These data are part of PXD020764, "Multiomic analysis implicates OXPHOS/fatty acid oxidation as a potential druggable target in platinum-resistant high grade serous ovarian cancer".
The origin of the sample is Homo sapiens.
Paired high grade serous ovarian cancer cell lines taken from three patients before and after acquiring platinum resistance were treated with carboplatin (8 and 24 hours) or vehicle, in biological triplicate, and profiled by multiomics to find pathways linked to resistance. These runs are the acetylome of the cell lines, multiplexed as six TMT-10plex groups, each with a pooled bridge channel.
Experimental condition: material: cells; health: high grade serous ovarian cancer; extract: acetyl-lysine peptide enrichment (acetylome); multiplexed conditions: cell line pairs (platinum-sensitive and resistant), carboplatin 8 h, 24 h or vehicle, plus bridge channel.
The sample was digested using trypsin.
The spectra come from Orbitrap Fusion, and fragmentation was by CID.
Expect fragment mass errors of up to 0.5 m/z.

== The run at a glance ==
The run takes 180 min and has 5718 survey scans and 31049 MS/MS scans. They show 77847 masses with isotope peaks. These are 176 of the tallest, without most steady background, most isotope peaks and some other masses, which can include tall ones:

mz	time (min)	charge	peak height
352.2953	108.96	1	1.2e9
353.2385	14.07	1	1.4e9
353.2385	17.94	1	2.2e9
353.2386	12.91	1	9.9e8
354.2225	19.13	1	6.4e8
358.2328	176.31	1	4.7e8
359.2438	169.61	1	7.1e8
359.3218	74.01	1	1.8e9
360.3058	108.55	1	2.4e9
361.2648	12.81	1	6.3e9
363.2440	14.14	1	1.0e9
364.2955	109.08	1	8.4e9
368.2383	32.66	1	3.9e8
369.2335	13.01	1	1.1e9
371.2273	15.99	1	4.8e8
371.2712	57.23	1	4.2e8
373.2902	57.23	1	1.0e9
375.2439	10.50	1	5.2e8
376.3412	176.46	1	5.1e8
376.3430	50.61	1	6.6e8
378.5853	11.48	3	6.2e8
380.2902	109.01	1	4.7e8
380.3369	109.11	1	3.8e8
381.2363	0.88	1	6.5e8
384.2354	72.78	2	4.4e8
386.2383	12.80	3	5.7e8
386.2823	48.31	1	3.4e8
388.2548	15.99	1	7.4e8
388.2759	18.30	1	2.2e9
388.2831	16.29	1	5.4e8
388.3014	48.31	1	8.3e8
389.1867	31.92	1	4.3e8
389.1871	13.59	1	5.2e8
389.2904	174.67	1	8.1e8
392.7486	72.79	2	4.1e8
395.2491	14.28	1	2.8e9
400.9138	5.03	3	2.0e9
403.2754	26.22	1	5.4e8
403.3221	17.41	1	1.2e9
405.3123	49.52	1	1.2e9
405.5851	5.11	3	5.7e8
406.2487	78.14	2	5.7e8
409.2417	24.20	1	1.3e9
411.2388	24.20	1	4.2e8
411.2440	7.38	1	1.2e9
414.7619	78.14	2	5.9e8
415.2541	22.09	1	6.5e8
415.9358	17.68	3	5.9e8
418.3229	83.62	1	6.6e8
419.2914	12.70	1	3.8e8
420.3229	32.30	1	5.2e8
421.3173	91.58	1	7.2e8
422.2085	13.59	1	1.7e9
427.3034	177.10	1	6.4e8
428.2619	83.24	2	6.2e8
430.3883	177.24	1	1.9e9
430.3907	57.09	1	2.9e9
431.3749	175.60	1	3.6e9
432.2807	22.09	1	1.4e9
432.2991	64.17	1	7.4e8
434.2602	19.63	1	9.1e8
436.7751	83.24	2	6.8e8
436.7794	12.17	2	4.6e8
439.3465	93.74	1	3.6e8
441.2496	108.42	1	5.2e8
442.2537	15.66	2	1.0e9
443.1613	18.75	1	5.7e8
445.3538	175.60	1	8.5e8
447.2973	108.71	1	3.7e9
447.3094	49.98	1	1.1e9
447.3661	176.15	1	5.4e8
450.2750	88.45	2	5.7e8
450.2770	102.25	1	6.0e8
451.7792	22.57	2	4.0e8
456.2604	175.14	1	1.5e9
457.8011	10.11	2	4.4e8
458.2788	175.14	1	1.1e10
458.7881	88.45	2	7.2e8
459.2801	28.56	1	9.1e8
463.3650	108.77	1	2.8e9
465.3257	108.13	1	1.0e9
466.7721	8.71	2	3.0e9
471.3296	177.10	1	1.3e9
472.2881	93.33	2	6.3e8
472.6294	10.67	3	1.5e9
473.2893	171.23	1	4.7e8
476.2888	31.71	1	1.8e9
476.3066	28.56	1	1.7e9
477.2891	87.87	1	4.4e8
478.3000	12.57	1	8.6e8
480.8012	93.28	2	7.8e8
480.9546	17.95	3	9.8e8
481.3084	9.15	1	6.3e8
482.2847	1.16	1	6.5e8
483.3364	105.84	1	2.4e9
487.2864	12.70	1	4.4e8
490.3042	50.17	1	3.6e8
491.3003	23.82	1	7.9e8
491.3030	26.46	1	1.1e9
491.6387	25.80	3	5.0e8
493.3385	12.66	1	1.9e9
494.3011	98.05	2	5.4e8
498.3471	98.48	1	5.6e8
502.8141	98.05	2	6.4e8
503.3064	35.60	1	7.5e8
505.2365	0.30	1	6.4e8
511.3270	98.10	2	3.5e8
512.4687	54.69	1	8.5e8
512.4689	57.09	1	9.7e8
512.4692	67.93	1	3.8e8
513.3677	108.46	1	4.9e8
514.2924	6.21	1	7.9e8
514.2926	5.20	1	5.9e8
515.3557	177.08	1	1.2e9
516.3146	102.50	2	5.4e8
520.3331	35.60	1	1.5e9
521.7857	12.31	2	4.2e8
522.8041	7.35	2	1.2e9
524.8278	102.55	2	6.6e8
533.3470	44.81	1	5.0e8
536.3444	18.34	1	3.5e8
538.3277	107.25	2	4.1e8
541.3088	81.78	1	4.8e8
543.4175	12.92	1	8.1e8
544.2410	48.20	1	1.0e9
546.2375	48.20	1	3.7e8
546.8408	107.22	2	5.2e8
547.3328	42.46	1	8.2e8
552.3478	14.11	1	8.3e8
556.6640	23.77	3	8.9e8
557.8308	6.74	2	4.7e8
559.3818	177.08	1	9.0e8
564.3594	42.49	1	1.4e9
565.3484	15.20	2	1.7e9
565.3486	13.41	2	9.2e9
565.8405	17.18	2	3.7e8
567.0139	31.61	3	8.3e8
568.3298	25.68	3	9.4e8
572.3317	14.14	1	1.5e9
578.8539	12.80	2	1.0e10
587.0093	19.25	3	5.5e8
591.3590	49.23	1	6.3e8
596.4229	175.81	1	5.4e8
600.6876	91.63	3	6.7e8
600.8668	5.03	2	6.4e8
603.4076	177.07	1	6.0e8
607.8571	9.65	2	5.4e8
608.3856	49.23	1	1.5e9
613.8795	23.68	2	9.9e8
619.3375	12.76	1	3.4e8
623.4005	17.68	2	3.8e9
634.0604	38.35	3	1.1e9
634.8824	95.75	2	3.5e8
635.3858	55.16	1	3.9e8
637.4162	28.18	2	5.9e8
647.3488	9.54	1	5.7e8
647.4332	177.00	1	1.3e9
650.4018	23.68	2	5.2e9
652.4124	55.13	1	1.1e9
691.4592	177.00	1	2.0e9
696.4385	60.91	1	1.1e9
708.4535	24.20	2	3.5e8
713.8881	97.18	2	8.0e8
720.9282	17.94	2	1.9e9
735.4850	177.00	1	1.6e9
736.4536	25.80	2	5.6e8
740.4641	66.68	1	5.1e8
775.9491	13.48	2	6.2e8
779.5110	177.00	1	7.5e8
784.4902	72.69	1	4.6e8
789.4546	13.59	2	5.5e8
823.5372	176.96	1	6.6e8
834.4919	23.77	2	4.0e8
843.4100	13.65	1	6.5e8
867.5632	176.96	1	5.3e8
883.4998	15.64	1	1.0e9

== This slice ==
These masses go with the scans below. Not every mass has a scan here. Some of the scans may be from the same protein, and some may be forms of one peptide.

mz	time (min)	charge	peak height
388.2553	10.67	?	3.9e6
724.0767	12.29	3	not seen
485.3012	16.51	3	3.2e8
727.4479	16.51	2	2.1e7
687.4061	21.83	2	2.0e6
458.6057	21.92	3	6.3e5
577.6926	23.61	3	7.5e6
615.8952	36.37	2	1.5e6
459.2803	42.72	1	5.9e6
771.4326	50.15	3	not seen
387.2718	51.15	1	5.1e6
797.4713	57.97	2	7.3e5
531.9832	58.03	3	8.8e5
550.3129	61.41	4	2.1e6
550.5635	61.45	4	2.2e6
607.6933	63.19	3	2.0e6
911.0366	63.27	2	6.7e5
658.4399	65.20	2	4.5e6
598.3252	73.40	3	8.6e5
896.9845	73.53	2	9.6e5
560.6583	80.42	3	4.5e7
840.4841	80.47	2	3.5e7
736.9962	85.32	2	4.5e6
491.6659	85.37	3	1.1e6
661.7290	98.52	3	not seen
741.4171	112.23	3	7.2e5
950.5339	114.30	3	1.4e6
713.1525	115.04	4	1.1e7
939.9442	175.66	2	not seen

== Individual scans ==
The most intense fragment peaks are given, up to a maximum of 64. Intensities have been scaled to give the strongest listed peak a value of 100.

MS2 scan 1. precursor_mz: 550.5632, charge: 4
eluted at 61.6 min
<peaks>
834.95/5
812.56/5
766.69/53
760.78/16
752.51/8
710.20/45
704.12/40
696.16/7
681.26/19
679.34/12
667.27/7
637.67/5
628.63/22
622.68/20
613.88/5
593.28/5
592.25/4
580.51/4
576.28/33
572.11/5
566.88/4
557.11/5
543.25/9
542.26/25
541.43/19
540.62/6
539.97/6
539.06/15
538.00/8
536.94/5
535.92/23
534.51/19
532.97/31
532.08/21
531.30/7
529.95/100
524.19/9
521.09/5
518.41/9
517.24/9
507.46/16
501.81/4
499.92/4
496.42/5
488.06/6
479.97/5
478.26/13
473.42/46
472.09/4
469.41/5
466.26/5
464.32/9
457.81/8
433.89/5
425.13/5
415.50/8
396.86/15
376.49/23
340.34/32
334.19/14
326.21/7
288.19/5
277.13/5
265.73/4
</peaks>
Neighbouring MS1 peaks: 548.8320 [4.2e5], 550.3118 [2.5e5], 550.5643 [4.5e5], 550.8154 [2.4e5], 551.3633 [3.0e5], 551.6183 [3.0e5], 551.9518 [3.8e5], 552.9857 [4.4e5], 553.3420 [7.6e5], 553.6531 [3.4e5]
Peaks accounted for: y2 +PK(+229.16) at 473.42, y4 +HG at 667.27, y4++ at 334.19, y8++ at 622.68, y8+++ at 415.50, y9++ +Y at 704.12, y10++ +I at 760.78, y10+++ at 507.46, b3 +(+229.16)-QLA at 542.26, b4 +H at 679.34, b4++ at 340.34, b5++ +I at 396.86, b6++ +Y at 478.26, b8++ +HY at 628.63, b9++ +Y at 710.20, b10++ +I at 766.69, b11++ +H at 834.95, b12+++ +G at 576.28, b3-H2O at 524.19, b3 isotope at 543.25
Best match: (+229.16)-QLAHIYHYYIHGPK(+229.16) as its M+1 isotope (confidence 99%)

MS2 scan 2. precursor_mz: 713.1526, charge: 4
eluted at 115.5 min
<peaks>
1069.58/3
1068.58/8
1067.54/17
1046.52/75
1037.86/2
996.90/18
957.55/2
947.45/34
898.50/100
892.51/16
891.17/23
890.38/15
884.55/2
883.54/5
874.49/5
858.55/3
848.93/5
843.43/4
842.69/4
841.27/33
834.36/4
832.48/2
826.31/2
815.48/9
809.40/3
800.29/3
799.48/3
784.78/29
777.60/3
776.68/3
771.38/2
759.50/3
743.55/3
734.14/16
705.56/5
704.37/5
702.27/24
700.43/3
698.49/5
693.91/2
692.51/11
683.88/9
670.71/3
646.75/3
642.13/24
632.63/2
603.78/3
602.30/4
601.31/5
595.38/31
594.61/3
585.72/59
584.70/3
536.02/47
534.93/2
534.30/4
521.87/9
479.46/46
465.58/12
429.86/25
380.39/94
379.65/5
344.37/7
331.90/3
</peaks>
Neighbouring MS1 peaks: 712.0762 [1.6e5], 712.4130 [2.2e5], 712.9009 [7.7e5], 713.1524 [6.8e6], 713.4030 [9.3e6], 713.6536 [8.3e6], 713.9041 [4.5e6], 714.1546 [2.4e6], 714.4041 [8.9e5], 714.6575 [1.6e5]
Peaks accounted for: y7 at 826.31, y10 +PGS at 1067.54, y12++ +WR at 705.56, y13++ +G at 734.14, y14++ +T at 784.78, y15++ +L at 841.27, y16++ +V at 890.38, y17++ +I at 947.45, y18++ +V at 996.90, y19++ +V at 1046.52, b3 +(+229.16)-K(+229.16)GD at 759.50, b3++ at 380.39, b4 +V at 858.55, b4++ at 429.86, b5 +V at 957.55, b5++ at 479.46, b6++ +I at 536.02, b7++ +V at 585.72, b8++ +L at 642.13, b9++ +T at 692.51, b12+++ +GWR at 595.38, b19+++ at 815.48, b12++ or b21+++ at 892.51, y10 isotope at 1068.58
Best match: (+229.16)-K(+229.16)GDVVIVLTGWRPGSGFTNTMR (confidence 99%)

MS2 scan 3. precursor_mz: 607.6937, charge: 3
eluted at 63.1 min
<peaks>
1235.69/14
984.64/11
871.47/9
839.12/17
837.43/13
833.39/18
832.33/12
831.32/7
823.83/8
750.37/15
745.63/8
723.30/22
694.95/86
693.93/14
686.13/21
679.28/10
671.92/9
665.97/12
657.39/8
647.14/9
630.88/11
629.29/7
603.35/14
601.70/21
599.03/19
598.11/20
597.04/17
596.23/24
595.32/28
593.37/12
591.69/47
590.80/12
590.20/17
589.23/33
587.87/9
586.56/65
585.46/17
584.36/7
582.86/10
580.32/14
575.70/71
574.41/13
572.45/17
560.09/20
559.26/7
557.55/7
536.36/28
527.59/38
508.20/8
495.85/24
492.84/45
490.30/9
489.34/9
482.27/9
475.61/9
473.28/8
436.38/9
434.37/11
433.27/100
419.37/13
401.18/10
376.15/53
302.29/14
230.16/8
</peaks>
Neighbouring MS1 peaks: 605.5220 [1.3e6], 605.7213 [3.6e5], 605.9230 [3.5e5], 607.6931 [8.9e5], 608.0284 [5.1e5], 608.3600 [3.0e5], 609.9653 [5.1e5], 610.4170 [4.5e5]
Peaks accounted for: y1 +K(+229.16) at 376.15, y2 +G at 433.27, y3 +K(+42.01) at 603.35, y3++ at 302.29, y4 +F at 750.37, y5 +S at 837.43, y5++ at 419.37, y6++ +L at 475.61, y12++ at 745.63, b2++ +(+229.16)-TQ at 230.16, b4 +VA at 629.29, b7 +GGQ at 871.47, b7++ at 436.38, b8 +L at 984.64, b8++ at 492.84, b9++ +S at 536.36, b11++ +FK(+42.01) at 694.95, b12++ +G at 723.30, y8-H2O++ at 559.26, b9-H2O++ at 527.59, b5 or b11-H2O++ at 686.13, p-H2O+++ at 601.70, y2 isotope at 434.37
Best match: (+229.16)-TQVAGGQLSFK(+42.01)GK(+229.16) (confidence 99%)

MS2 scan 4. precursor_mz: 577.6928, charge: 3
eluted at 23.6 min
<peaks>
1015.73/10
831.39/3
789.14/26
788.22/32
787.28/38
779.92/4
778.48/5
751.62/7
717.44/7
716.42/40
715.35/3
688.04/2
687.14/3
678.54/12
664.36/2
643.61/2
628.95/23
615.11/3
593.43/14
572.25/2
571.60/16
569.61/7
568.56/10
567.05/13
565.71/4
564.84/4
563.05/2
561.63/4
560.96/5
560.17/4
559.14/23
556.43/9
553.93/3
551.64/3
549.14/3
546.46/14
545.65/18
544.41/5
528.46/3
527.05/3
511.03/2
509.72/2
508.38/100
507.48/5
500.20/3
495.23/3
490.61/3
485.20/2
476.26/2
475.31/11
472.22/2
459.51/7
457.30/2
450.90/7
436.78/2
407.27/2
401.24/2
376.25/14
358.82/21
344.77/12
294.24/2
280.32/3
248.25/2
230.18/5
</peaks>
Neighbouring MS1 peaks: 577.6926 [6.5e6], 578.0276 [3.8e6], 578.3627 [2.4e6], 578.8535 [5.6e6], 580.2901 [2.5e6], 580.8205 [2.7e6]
Peaks accounted for: y1 +K(+229.16) at 376.25, y2 +V at 475.31, b1++ +(+229.16)-K(+229.16) at 294.24, b6++ at 593.43, b7++ +A at 628.95, b8++ +V at 678.54, y2-H2O at 457.30, y4++ or b2++ at 358.82, y7++ or b5++ at 508.38, y4 or b2 at 716.42, y7 or b5 at 1015.73, p-H2O+++ at 571.60, y2 isotope at 476.26
Best match: (+229.16)-K(+229.16)EPSDK(+42.01)AVK(+229.16) (confidence 99%)

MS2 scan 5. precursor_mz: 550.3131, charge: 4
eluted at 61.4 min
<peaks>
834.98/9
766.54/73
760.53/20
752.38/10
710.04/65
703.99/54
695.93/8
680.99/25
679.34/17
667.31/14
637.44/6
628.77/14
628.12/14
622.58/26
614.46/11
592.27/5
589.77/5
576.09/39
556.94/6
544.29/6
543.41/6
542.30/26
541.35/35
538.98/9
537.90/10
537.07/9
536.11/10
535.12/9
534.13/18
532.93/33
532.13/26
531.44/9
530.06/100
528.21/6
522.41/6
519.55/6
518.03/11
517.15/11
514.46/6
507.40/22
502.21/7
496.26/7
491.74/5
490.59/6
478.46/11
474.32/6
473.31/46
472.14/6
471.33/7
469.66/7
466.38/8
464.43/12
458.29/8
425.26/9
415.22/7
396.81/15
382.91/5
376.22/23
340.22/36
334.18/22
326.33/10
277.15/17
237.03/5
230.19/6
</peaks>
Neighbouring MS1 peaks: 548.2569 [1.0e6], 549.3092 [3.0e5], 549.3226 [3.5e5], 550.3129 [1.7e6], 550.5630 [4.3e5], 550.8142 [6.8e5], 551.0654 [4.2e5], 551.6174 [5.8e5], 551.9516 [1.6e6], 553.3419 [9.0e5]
Peaks accounted for: y1 +K(+229.16) at 376.22, y2 +P at 473.31, y4 +HG at 667.31, y4++ at 334.18, y8++ at 622.58, y9++ +Y at 703.99, y10++ +I at 760.53, b2 +(+229.16)-QL at 471.33, b4 +AH at 679.34, b4++ at 340.22, b5++ +I at 396.81, b6++ +Y at 478.46, b8++ +HY at 628.77, b9++ +Y at 710.04, b10++ +I at 766.54, b11++ +H at 834.98, b12+++ +G at 576.09, b7-H2O++ at 537.90, y2 isotope at 474.32
Best match: (+229.16)-QLAHIYHYYIHGPK(+229.16) (confidence 99%)

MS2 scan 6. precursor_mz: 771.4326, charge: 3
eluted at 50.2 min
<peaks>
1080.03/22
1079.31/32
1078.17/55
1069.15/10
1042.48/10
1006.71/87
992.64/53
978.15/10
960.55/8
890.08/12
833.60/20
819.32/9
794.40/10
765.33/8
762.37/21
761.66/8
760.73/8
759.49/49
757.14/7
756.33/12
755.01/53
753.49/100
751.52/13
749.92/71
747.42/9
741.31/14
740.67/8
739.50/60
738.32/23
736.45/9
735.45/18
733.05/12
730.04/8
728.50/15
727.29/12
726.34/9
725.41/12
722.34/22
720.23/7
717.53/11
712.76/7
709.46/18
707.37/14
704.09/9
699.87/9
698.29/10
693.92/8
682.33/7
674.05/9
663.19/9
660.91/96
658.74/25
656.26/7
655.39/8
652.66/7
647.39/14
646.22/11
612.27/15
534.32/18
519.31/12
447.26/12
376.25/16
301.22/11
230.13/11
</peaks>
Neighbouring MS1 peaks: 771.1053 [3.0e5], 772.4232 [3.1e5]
Peaks accounted for: y1 +K(+229.16) at 376.25, y2 +A at 447.26, y3 +S at 534.32, y4 +L at 647.39, y7 +SEE at 992.64, y12++ at 751.52, y16++ at 1006.71, b1 +(+229.16)-A at 301.22, b4 +PSK(+42.01) at 655.39, b10++ at 660.91, b13++ +SEE at 833.60, b14++ +L at 890.08, b5-NH3 at 794.40
Best match: (+229.16)-APSK(+42.01)RPPISDSEELSAK(+229.16) (confidence 99%)

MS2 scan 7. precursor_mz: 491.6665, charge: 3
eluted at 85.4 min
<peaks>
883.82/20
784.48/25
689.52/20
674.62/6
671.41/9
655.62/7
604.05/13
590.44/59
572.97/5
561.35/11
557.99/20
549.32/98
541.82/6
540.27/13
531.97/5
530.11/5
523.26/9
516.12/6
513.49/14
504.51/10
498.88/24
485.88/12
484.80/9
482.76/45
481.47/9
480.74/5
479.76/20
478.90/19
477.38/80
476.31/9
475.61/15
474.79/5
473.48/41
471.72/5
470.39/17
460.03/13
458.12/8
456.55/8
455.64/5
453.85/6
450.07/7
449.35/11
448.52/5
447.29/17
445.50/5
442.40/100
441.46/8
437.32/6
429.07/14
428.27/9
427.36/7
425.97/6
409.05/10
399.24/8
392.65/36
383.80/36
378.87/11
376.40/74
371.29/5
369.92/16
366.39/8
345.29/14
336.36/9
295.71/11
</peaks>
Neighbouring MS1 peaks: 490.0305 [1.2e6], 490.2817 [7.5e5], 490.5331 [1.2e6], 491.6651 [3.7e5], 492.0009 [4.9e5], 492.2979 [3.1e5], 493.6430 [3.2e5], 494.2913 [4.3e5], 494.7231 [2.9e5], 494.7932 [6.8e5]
Peaks accounted for: y1 +K(+229.16) at 376.40, y2 +T at 477.38, y3 +I at 590.44, y3++ at 295.71, y4 +V at 689.52, y4++ at 345.29, b4 at 671.41, b5 +I at 784.48, b5++ at 392.65, b6++ +V at 442.40, b7++ +I at 498.88, b8++ +T at 549.32, b5-H2O++ at 383.80, b4++ or y4-H2O++ at 336.36, p-H2O+++ at 485.88
Best match: (+229.16)-LGK(+42.01)TIVITK(+229.16) (confidence 90%)

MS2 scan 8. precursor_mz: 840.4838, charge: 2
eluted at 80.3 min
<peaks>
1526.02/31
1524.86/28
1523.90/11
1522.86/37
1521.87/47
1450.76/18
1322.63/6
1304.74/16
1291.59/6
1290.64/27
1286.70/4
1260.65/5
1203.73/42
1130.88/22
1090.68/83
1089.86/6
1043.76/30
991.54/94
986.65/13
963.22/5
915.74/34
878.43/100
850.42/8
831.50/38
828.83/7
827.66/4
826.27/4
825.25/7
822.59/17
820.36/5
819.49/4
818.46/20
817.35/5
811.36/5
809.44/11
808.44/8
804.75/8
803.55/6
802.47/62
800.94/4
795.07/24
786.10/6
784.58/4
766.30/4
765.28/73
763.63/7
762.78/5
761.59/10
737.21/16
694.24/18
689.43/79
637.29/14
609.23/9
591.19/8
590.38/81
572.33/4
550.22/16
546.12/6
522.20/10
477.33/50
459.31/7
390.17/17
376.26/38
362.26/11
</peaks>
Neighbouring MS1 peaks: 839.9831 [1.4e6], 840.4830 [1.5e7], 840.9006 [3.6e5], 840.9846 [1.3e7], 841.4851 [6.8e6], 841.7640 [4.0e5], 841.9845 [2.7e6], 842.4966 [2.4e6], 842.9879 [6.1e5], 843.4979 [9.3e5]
Peaks accounted for: y1 +K(+229.16) at 376.26, y2 +T at 477.33, y3 +L at 590.38, y4 +V at 689.43, y5 +I at 802.47, y6 +I at 915.74, y7 +A at 986.65, y8 +G at 1043.76, y9 +S at 1130.88, y10 +C(+57.02) at 1290.64, b1 +(+229.16)-C(+57.02) at 390.17, b2 +C(+57.02) at 550.22, b3 +S at 637.29, b4 +G at 694.24, b5 +A at 765.28, b6 +I at 878.43, b7 +I at 991.54, b8 +V at 1090.68, b9 +L at 1203.73, b10 +T at 1304.74, y2-H2O at 459.31, y3-H2O at 572.33, y5-H2O at 784.58, b10-H2O at 1286.70, a1 at 362.26, a2 at 522.20, a3 at 609.23, a6 at 850.42, p-H2O++ at 831.50, y3 isotope at 591.19, b5 isotope at 766.30, y5 isotope at 803.55, y10 isotope at 1291.59
Best match: (+229.16)-C(+57.02)C(+57.02)SGAIIVLTK(+229.16) (confidence 99%)

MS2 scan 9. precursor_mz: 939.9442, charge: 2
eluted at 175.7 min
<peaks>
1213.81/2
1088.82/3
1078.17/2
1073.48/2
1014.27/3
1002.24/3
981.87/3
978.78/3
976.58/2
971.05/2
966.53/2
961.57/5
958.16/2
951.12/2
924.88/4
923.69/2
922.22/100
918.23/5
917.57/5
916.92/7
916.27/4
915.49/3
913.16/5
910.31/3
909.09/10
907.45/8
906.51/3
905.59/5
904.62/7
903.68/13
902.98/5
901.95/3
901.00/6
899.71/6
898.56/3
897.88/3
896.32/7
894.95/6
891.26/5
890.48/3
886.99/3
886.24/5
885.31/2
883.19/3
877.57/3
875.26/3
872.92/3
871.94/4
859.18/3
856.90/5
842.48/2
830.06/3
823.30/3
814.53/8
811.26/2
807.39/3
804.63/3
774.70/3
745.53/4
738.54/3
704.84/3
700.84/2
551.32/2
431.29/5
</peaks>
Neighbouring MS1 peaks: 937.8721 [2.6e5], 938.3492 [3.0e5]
Peaks accounted for: no ion series assigned
Best match: no reliable match

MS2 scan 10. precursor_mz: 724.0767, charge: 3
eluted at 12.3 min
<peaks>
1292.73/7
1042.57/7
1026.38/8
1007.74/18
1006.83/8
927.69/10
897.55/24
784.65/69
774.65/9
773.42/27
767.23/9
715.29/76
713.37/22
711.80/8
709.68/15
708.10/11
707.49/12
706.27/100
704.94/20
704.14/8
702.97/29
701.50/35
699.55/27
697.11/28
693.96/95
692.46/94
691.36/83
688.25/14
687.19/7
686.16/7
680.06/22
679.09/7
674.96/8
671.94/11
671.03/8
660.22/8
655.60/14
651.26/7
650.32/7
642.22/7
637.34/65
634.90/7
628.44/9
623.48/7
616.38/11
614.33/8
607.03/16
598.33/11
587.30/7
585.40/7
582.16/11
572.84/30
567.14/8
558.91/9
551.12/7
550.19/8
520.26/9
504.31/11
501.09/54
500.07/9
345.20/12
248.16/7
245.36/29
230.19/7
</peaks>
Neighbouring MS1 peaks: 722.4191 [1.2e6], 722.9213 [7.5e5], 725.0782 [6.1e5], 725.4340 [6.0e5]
Peaks accounted for: y2 +K(+42.01)R at 345.20, y7 at 784.65, y8 +L at 897.55, y10++ +HE at 582.16, y12++ +PH at 699.55, b1 +(+229.16)-K(+229.16) at 587.30, b3 +GE at 773.42, b5 +PH at 1007.74, b5++ at 504.31, b6++ +H at 572.84, b7++ +E at 637.34, b8++ +L at 693.96, b7-H2O++ at 628.44, a2 at 616.38
Best match: (+229.16)-K(+229.16)GEPHHELPPGSTK(+42.01)R (confidence 99%)

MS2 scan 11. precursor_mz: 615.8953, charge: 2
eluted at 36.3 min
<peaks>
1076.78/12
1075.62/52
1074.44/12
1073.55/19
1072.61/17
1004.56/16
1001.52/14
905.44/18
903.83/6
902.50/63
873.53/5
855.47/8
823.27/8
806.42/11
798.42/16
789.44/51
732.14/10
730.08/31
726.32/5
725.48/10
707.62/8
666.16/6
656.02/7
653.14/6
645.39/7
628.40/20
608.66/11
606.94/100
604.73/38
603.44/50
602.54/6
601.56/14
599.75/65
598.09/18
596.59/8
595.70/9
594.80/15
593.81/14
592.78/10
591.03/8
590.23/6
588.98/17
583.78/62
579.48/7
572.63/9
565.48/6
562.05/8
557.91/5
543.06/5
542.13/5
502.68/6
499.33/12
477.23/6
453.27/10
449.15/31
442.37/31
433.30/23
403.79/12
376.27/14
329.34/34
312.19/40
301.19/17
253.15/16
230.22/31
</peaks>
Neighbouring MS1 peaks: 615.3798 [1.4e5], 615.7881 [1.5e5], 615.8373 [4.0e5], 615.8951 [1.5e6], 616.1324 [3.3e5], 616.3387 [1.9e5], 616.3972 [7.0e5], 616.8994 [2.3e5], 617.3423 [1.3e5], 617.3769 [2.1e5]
Peaks accounted for: y1 +K(+229.16) at 376.27, y2 +G at 433.30, y3 +K(+42.01) at 603.44, y5 +GE at 789.44, y6 +L at 902.50, b1 +(+229.16)-V at 329.34, b2 +L at 442.37, b3 +G at 499.33, b4 +E at 628.40, b5 +K(+42.01) at 798.42, b6 +G at 855.47, a1 at 301.19, p-H2O++ at 606.94
Best match: (+229.16)-VLGEK(+42.01)GK(+229.16) (confidence 99%)

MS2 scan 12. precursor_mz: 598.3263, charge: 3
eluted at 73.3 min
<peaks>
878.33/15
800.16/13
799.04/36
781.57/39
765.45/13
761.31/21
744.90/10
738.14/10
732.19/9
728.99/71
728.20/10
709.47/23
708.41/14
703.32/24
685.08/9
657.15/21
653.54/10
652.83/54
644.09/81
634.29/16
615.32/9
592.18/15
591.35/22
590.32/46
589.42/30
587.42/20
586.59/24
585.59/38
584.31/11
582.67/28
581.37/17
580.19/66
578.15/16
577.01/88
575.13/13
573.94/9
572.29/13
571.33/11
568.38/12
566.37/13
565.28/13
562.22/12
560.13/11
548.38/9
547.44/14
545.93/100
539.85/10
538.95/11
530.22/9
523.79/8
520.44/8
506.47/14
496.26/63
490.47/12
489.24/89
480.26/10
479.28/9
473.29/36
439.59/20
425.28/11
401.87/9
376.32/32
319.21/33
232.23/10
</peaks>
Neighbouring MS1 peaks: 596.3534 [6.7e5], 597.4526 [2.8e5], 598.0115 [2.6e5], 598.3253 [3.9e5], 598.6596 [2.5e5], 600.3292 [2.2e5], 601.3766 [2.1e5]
Compared with scan 8, the neutral mass is about 113.00 Da heavier. The peaks in common include scan 8's b6. Moved by the same mass: scan 8's y1 to 489.24 (y4 here), y2 to 590.32 (y5 here), y3 to 703.32 (y6 here).
Peaks accounted for: y2 +GR at 232.23, y3 +S at 319.21, y4 +K(+42.01) at 489.24, y5 +T at 590.32, y6 +L at 703.32, y7++ +V at 401.87, b6 at 878.33, b7++ +I at 496.26, b8++ +V at 545.93, b10++ +LT at 652.83, b11++ +K(+42.01) at 738.14, b12++ +S at 781.57, y5-H2O at 572.29, b10-H2O++ at 644.09, b11-H2O++ at 728.99, y5 isotope at 591.35
Best match: (+229.16)-C(+57.02)C(+57.02)SGAIIVLTK(+42.01)SGR (confidence 99%)

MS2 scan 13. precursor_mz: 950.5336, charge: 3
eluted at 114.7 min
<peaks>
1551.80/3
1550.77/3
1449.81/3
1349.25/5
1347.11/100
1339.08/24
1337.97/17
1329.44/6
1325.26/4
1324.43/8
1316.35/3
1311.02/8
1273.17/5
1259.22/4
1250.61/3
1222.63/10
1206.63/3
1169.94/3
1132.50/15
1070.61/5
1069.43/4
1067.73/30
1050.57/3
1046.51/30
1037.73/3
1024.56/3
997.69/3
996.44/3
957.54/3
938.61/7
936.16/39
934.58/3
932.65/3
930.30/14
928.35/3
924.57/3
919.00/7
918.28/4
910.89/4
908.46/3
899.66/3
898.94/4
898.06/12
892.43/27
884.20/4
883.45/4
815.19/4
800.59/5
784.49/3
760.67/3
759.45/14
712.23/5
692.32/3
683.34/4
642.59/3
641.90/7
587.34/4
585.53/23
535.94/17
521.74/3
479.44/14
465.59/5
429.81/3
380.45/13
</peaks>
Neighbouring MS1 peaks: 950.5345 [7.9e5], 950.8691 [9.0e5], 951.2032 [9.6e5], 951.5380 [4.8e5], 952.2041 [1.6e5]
Same neutral mass as scan 2, at another charge. Recurring here: that scan's b5++, b6++, b7++, b8++, y10, y14++, y18++ and y19++.
Peaks accounted for: y10 at 1067.73, y14++ at 784.49, y18++ at 996.44, y19++ +V at 1046.51, y21++ +GD at 1132.50, b1 +(+229.16)-K(+229.16) at 587.34, b3 +GD at 759.45, b3++ at 380.45, b4++ +V at 429.81, b5 +V at 957.54, b5++ at 479.44, b6 +I at 1070.61, b6++ at 535.94, b7 +V at 1169.94, b7++ at 585.53, b8++ +L at 641.90, b12++ at 892.43, b19++ at 1222.63, b21++ +TM at 1337.97
Best match: (+229.16)-K(+229.16)GDVVIVLTGWRPGSGFTNTMR (confidence 99%)

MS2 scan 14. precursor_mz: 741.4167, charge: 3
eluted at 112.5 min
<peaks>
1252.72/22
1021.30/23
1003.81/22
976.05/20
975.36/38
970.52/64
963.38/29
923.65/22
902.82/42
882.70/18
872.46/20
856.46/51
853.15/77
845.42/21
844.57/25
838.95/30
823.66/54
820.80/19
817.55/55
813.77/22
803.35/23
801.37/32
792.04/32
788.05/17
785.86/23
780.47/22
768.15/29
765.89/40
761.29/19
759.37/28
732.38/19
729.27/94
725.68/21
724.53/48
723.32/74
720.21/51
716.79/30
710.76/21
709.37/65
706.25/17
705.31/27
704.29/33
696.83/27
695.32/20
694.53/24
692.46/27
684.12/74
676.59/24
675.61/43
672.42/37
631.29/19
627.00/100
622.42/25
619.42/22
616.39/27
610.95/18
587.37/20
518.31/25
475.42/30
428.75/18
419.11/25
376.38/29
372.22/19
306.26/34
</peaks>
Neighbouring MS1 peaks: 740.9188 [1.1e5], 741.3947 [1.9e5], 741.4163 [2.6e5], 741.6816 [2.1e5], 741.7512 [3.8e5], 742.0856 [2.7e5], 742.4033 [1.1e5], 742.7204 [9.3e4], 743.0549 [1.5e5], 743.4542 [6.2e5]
Peaks accounted for: y3 +EDR at 419.11, y4 +V at 518.31, y5 +L at 631.29, y6 +Q at 759.37, y7 +L at 872.46, y10 +PK(+42.01)L at 1252.72, y10++ at 627.00, y11++ +N at 684.12, b4 at 672.42, b6 +AI at 856.46, b7 +N at 970.52, b9++ +PK(+42.01) at 619.42, b11++ +LL at 732.38, b13++ +QL at 853.15, b14++ +V at 902.82, y16-H2O++ at 923.65
Best match: (+229.16)-EANQAINPK(+42.01)LLQLVEDR (confidence 99%)

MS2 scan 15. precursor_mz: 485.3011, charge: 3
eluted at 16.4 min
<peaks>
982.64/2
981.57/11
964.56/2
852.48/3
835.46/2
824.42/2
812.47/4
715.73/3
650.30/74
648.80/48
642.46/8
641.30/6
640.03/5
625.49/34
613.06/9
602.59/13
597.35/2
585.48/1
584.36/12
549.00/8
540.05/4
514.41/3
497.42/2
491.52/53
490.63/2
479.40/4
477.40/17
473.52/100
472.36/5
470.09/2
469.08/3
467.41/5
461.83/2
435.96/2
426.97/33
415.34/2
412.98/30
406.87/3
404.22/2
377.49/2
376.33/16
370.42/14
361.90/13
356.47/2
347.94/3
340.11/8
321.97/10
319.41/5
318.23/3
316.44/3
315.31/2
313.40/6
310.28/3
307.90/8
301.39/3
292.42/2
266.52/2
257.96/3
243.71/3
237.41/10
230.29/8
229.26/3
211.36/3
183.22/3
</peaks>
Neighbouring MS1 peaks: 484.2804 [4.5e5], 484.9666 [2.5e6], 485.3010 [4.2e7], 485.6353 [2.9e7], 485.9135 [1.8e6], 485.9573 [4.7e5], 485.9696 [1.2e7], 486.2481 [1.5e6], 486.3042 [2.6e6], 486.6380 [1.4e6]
Peaks accounted for: y1 +K(+229.16) at 376.33, y2 +P at 473.52, y2++ at 237.41, y3 +E at 602.59, y5 +PL at 812.47, y5++ at 406.87, b1 +(+229.16)-A at 301.39, b2++ +R at 229.26, b3 +G at 514.41, b3++ at 257.96, b4 +Q at 642.46, b4++ at 321.97, b5++ +P at 370.42, b6 +L at 852.48, b6++ at 426.97, b7 +E at 981.57, b7++ at 491.52, b8++ +P at 540.05, y3-H2O at 584.36, b7-NH3 at 964.56, y1 isotope at 377.49, y3-H2O isotope at 585.48, b7 isotope at 982.64
Best match: (+229.16)-ARGQPLEPK(+229.16) (confidence 99%)

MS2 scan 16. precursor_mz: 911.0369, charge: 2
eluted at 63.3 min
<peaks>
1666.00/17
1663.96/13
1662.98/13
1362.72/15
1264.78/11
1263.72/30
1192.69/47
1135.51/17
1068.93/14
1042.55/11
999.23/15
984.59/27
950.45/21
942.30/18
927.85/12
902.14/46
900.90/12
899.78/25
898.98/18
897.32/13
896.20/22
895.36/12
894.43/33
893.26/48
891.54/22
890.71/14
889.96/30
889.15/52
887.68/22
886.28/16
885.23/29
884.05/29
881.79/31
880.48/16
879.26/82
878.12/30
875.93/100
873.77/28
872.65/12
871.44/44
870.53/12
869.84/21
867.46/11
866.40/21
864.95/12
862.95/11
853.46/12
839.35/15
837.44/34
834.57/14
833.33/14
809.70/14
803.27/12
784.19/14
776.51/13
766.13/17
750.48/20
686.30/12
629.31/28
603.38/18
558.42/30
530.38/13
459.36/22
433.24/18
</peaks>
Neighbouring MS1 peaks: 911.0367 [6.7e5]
The same neutral mass as scan 3, in a different charge state and at about the same time. Shared peaks include that scan's b4, b7, b8, y2, y3, y4 and y5.
Peaks accounted for: y2 +GK(+229.16) at 433.24, y3 +K(+42.01) at 603.38, y4 +F at 750.48, y5 +S at 837.44, y6 +L at 950.45, y8 +GQ at 1135.51, y9 +G at 1192.69, y10 +A at 1263.72, y11 +V at 1362.72, b2 +(+229.16)-TQ at 459.36, b3 +V at 558.42, b4 +A at 629.31, b5 +G at 686.30, b7 +GQ at 871.44, b8 +L at 984.59, b7-H2O at 853.46, a3 at 530.38, p-H2O++ at 902.14, y10 isotope at 1264.78
Best match: (+229.16)-TQVAGGQLSFK(+42.01)GK(+229.16) (confidence 99%)

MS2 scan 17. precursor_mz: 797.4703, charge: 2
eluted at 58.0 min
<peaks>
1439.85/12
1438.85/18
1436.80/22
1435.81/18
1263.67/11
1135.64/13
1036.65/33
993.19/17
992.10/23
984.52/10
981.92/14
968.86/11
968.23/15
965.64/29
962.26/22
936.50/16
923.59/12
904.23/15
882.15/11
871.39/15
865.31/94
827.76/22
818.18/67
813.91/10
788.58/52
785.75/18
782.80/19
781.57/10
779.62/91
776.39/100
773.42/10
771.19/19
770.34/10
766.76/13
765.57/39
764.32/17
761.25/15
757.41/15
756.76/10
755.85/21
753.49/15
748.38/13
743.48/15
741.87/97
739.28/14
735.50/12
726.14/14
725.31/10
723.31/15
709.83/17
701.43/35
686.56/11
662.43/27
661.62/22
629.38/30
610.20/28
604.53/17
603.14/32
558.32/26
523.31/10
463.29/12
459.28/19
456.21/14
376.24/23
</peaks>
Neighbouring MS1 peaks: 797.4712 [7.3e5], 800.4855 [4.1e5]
Compared with scan 16, the neutral mass is about 227.13 Da lighter. The peaks in common include scan 16's b2, b3, b4, b7 and b8. Moved by the same mass: scan 16's y3 to 376.24 (y1 here), y4 to 523.31 (y2 here), y9 to 965.64 (y7 here), y10 to 1036.65 (y8 here), y11 to 1135.64 (y9 here).
Peaks accounted for: y1 +K(+229.16) at 376.24, y2 +F at 523.31, y7 at 965.64, y8 +A at 1036.65, y9 +V at 1135.64, y10 +Q at 1263.67, b2 +(+229.16)-TQ at 459.28, b3 +V at 558.32, b4 +A at 629.38, b6 +GG at 743.48, b7 +Q at 871.39, b8 +L at 984.52, p-H2O++ at 788.58
Best match: (+229.16)-TQVAGGQLSFK(+229.16) (confidence 99%)

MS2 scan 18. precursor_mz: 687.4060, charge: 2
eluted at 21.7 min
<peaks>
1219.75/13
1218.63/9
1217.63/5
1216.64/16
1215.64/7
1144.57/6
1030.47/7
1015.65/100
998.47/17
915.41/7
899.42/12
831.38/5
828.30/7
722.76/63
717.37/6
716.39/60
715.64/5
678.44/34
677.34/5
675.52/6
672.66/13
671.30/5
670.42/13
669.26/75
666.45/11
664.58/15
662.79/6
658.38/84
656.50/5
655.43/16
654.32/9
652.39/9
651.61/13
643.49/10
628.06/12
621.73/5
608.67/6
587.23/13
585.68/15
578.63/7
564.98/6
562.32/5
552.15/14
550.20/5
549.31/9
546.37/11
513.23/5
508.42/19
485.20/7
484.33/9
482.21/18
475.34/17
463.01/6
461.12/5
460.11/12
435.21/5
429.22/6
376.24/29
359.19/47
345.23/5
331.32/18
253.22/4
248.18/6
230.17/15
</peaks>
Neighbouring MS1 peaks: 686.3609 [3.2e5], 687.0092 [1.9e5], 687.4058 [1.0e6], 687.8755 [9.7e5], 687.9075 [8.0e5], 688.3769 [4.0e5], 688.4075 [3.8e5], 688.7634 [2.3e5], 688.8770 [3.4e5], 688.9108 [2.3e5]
Peaks accounted for: y1 +K(+229.16) at 376.24, y2 +V at 475.34, y3 +A at 546.37, y4 +K(+42.01) at 716.39, y5 +D at 831.38, y6++ +S at 460.11, y7 +P at 1015.65, y7++ at 508.42, b1 +(+229.16)-E at 359.19, b4 +PSD at 658.38, b5 +K(+42.01) at 828.30, b6 +A at 899.42, b7 +V at 998.47, a1 at 331.32, p-H2O++ at 678.44, y4 isotope at 717.37
Best match: (+229.16)-EPSDK(+42.01)AVK(+229.16) (confidence 99%)

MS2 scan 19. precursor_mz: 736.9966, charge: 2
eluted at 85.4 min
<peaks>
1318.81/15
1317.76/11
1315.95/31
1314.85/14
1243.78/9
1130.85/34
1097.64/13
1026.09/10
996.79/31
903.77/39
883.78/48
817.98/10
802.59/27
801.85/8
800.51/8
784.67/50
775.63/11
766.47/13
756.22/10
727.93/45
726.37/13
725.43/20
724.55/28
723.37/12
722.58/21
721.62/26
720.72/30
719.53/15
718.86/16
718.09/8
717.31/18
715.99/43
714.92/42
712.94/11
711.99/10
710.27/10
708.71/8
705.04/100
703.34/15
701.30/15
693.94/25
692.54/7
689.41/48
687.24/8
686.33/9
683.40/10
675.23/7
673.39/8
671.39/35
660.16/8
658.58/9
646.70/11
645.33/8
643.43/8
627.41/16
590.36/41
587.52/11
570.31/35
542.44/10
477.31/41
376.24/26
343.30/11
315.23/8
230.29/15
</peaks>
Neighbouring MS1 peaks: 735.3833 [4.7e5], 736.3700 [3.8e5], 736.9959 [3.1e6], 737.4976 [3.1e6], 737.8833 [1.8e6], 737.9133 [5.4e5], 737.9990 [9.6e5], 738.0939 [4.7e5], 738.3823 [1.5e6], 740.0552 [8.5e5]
Same neutral mass as scan 7, in a different charge state and at about the same time. Shared peaks include that scan's b4, b5, y1, y2, y3 and y4.
Peaks accounted for: y1 +K(+229.16) at 376.24, y2 +T at 477.31, y3 +I at 590.36, y4 +V at 689.41, y5 +I at 802.59, y6 +T at 903.77, y8 +GK(+42.01) at 1130.85, b1 +(+229.16)-L at 343.30, b3 +GK(+42.01) at 570.31, b4 +T at 671.39, b5 +I at 784.67, b6 +V at 883.78, b7 +I at 996.79, b8 +T at 1097.64, b5-H2O at 766.47, a1 at 315.23, a3 at 542.44, a4 at 643.43, p-H2O++ at 727.93
Best match: (+229.16)-LGK(+42.01)TIVITK(+229.16) (confidence 99%)

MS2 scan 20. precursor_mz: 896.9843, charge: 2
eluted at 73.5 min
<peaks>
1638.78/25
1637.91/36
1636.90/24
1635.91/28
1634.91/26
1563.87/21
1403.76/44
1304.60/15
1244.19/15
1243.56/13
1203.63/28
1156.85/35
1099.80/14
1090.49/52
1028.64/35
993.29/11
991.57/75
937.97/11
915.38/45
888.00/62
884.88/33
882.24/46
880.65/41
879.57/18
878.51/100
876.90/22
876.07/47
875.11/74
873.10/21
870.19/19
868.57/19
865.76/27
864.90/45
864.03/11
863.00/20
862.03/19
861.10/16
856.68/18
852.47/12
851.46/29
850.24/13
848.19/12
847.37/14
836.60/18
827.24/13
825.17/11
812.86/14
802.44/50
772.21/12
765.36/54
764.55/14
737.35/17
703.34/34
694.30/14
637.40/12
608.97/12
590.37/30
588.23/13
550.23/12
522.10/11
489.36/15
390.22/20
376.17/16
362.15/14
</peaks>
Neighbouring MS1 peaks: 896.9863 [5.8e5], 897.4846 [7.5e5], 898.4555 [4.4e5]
Same neutral mass as scan 12, in a different charge state and at about the same time. Recurring here: scan 12's b6, y4, y5 and y6.
Peaks accounted for: y4 at 489.36, y5 +T at 590.37, y6 +L at 703.34, y7 +V at 802.44, y8 +I at 915.38, y9 +I at 1028.64, y10 +A at 1099.80, y11 +G at 1156.85, y12 +S at 1243.56, y13 +C(+57.02) at 1403.76, b1 +(+229.16)-C(+57.02) at 390.22, b2 +C(+57.02) at 550.23, b3 +S at 637.40, b4 +G at 694.30, b5 +A at 765.36, b6 +I at 878.51, b7 +I at 991.57, b8 +V at 1090.49, b9 +L at 1203.63, b10 +T at 1304.60, a1 at 362.15, a2 at 522.10, a5 at 737.35, p-H2O++ at 888.00, b6 isotope at 879.57
Best match: (+229.16)-C(+57.02)C(+57.02)SGAIIVLTK(+42.01)SGR (confidence 99%)

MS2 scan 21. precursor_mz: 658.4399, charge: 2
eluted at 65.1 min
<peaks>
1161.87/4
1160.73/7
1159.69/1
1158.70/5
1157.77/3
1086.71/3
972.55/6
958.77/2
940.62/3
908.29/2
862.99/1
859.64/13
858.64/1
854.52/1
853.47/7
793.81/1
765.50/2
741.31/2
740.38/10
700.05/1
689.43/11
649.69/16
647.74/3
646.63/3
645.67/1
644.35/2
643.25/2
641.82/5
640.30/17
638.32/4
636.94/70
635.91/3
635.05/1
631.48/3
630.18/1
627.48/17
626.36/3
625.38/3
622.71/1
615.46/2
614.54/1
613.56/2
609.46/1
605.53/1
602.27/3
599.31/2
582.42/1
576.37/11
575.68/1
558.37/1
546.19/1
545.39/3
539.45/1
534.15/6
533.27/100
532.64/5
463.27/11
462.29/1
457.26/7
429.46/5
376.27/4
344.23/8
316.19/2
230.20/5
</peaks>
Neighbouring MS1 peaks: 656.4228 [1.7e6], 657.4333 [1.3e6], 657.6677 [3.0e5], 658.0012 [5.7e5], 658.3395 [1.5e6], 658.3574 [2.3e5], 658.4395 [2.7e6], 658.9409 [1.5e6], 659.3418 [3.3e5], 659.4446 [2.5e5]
Peaks accounted for: y1 +K(+229.16) at 376.27, y2 +S at 463.27, y3 +I at 576.37, y4 +I at 689.43, y5 +K(+42.01) at 859.64, y6 +I at 972.55, b1 +(+229.16)-N at 344.23, b2 +I at 457.26, b3 +K(+42.01) at 627.48, b4 +I at 740.38, b5 +I at 853.47, b6 +S at 940.62, p-H2O++ at 649.69, b4 isotope at 741.31, b5 isotope at 854.52
Best match: (+229.16)-NIK(+42.01)IISK(+229.16) (confidence 99%)

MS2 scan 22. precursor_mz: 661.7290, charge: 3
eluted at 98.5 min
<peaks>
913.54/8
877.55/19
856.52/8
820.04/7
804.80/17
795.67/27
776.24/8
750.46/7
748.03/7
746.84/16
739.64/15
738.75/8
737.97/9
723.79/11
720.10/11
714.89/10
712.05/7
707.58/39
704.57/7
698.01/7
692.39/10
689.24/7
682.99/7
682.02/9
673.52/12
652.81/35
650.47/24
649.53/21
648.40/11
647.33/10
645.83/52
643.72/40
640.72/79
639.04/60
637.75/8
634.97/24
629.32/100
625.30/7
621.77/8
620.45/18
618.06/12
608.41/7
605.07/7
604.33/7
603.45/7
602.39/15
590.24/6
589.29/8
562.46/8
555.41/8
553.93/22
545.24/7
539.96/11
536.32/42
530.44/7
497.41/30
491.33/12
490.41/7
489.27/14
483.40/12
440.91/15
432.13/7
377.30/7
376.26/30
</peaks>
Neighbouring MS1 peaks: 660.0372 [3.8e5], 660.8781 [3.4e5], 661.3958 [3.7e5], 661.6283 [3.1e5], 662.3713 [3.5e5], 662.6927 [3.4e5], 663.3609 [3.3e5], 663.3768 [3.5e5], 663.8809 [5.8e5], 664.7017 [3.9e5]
Peaks accounted for: y1 +K(+229.16) at 376.26, y2 +D at 491.33, y3 +E at 620.45, y4 +S at 707.58, y5 +K(+42.01) at 877.55, y10++ at 714.89, b3 +(+229.16)-LLV at 555.41, b6++ +HMG at 440.91, b7++ +L at 497.41, b8++ +L at 553.93, b9++ +K(+42.01) at 639.04, b12++ +SED at 804.80, y3-H2O at 602.39, b10-H2O++ at 673.52, b11-H2O++ at 737.97, b12-H2O++ or a5 at 795.67, y1 isotope at 377.30
Best match: (+229.16)-LLVHMGLLK(+42.01)SEDK(+229.16) (confidence 99%)

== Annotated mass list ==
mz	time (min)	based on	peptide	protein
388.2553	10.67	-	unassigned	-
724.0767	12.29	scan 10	(+229.16)-K(+229.16)GEPHHELPPGSTK(+42.01)R	TP53
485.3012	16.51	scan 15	(+229.16)-ARGQPLEPK(+229.16)	-
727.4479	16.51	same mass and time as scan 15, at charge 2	(+229.16)-ARGQPLEPK(+229.16)	-
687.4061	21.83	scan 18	(+229.16)-EPSDK(+42.01)AVK(+229.16)	MATR3
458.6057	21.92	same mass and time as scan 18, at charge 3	(+229.16)-EPSDK(+42.01)AVK(+229.16)	MATR3
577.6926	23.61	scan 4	(+229.16)-K(+229.16)EPSDK(+42.01)AVK(+229.16)	MATR3
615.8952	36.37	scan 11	(+229.16)-VLGEK(+42.01)GK(+229.16)	PKM
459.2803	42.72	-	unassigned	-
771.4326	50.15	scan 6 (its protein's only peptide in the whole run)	(+229.16)-APSK(+42.01)RPPISDSEELSAK(+229.16)	MLLT3 (rests on one peptide)
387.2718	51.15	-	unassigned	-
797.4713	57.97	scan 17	(+229.16)-TQVAGGQLSFK(+229.16)	RANGAP1
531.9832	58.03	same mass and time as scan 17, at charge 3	(+229.16)-TQVAGGQLSFK(+229.16)	RANGAP1
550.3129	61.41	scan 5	(+229.16)-QLAHIYHYYIHGPK(+229.16)	SMCHD1
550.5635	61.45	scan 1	(+229.16)-QLAHIYHYYIHGPK(+229.16) as its M+1 isotope	SMCHD1
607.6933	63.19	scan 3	(+229.16)-TQVAGGQLSFK(+42.01)GK(+229.16)	RANGAP1
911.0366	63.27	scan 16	(+229.16)-TQVAGGQLSFK(+42.01)GK(+229.16)	RANGAP1
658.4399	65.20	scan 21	(+229.16)-NIK(+42.01)IISK(+229.16)	PKM
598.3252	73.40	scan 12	(+229.16)-C(+57.02)C(+57.02)SGAIIVLTK(+42.01)SGR	PKM
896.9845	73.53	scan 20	(+229.16)-C(+57.02)C(+57.02)SGAIIVLTK(+42.01)SGR	PKM
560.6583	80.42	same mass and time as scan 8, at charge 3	(+229.16)-C(+57.02)C(+57.02)SGAIIVLTK(+229.16)	PKM
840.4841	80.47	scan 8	(+229.16)-C(+57.02)C(+57.02)SGAIIVLTK(+229.16)	PKM
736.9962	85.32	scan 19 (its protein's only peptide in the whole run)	(+229.16)-LGK(+42.01)TIVITK(+229.16)	ZMAT2 (rests on one peptide)
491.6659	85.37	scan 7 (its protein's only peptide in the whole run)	(+229.16)-LGK(+42.01)TIVITK(+229.16)	ZMAT2 (rests on one peptide)
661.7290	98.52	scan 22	(+229.16)-LLVHMGLLK(+42.01)SEDK(+229.16)	RANGAP1
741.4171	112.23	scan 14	(+229.16)-EANQAINPK(+42.01)LLQLVEDR	DDX5
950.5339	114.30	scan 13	(+229.16)-K(+229.16)GDVVIVLTGWRPGSGFTNTMR	PKM
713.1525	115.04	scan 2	(+229.16)-K(+229.16)GDVVIVLTGWRPGSGFTNTMR	PKM
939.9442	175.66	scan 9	unassigned	-

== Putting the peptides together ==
- Scans 2, 8, 11, 12, 13, 20 and 21: 5 peptides of Pyruvate kinase PKM (PKM, P14618). These scans cover residues 257-270, 423-436 and 505-526 of its 531 residues.
- Scans 3, 16, 17 and 22: 3 peptides of Ran GTPase-activating protein 1 (RANGAP1, P46060). These scans cover residues 16-28 and 516-528 of its 587 residues.
- Scans 4 and 18: 2 peptides of Matrin-3 (MATR3, P43243). These scans cover residues 693-701 of its 847 residues.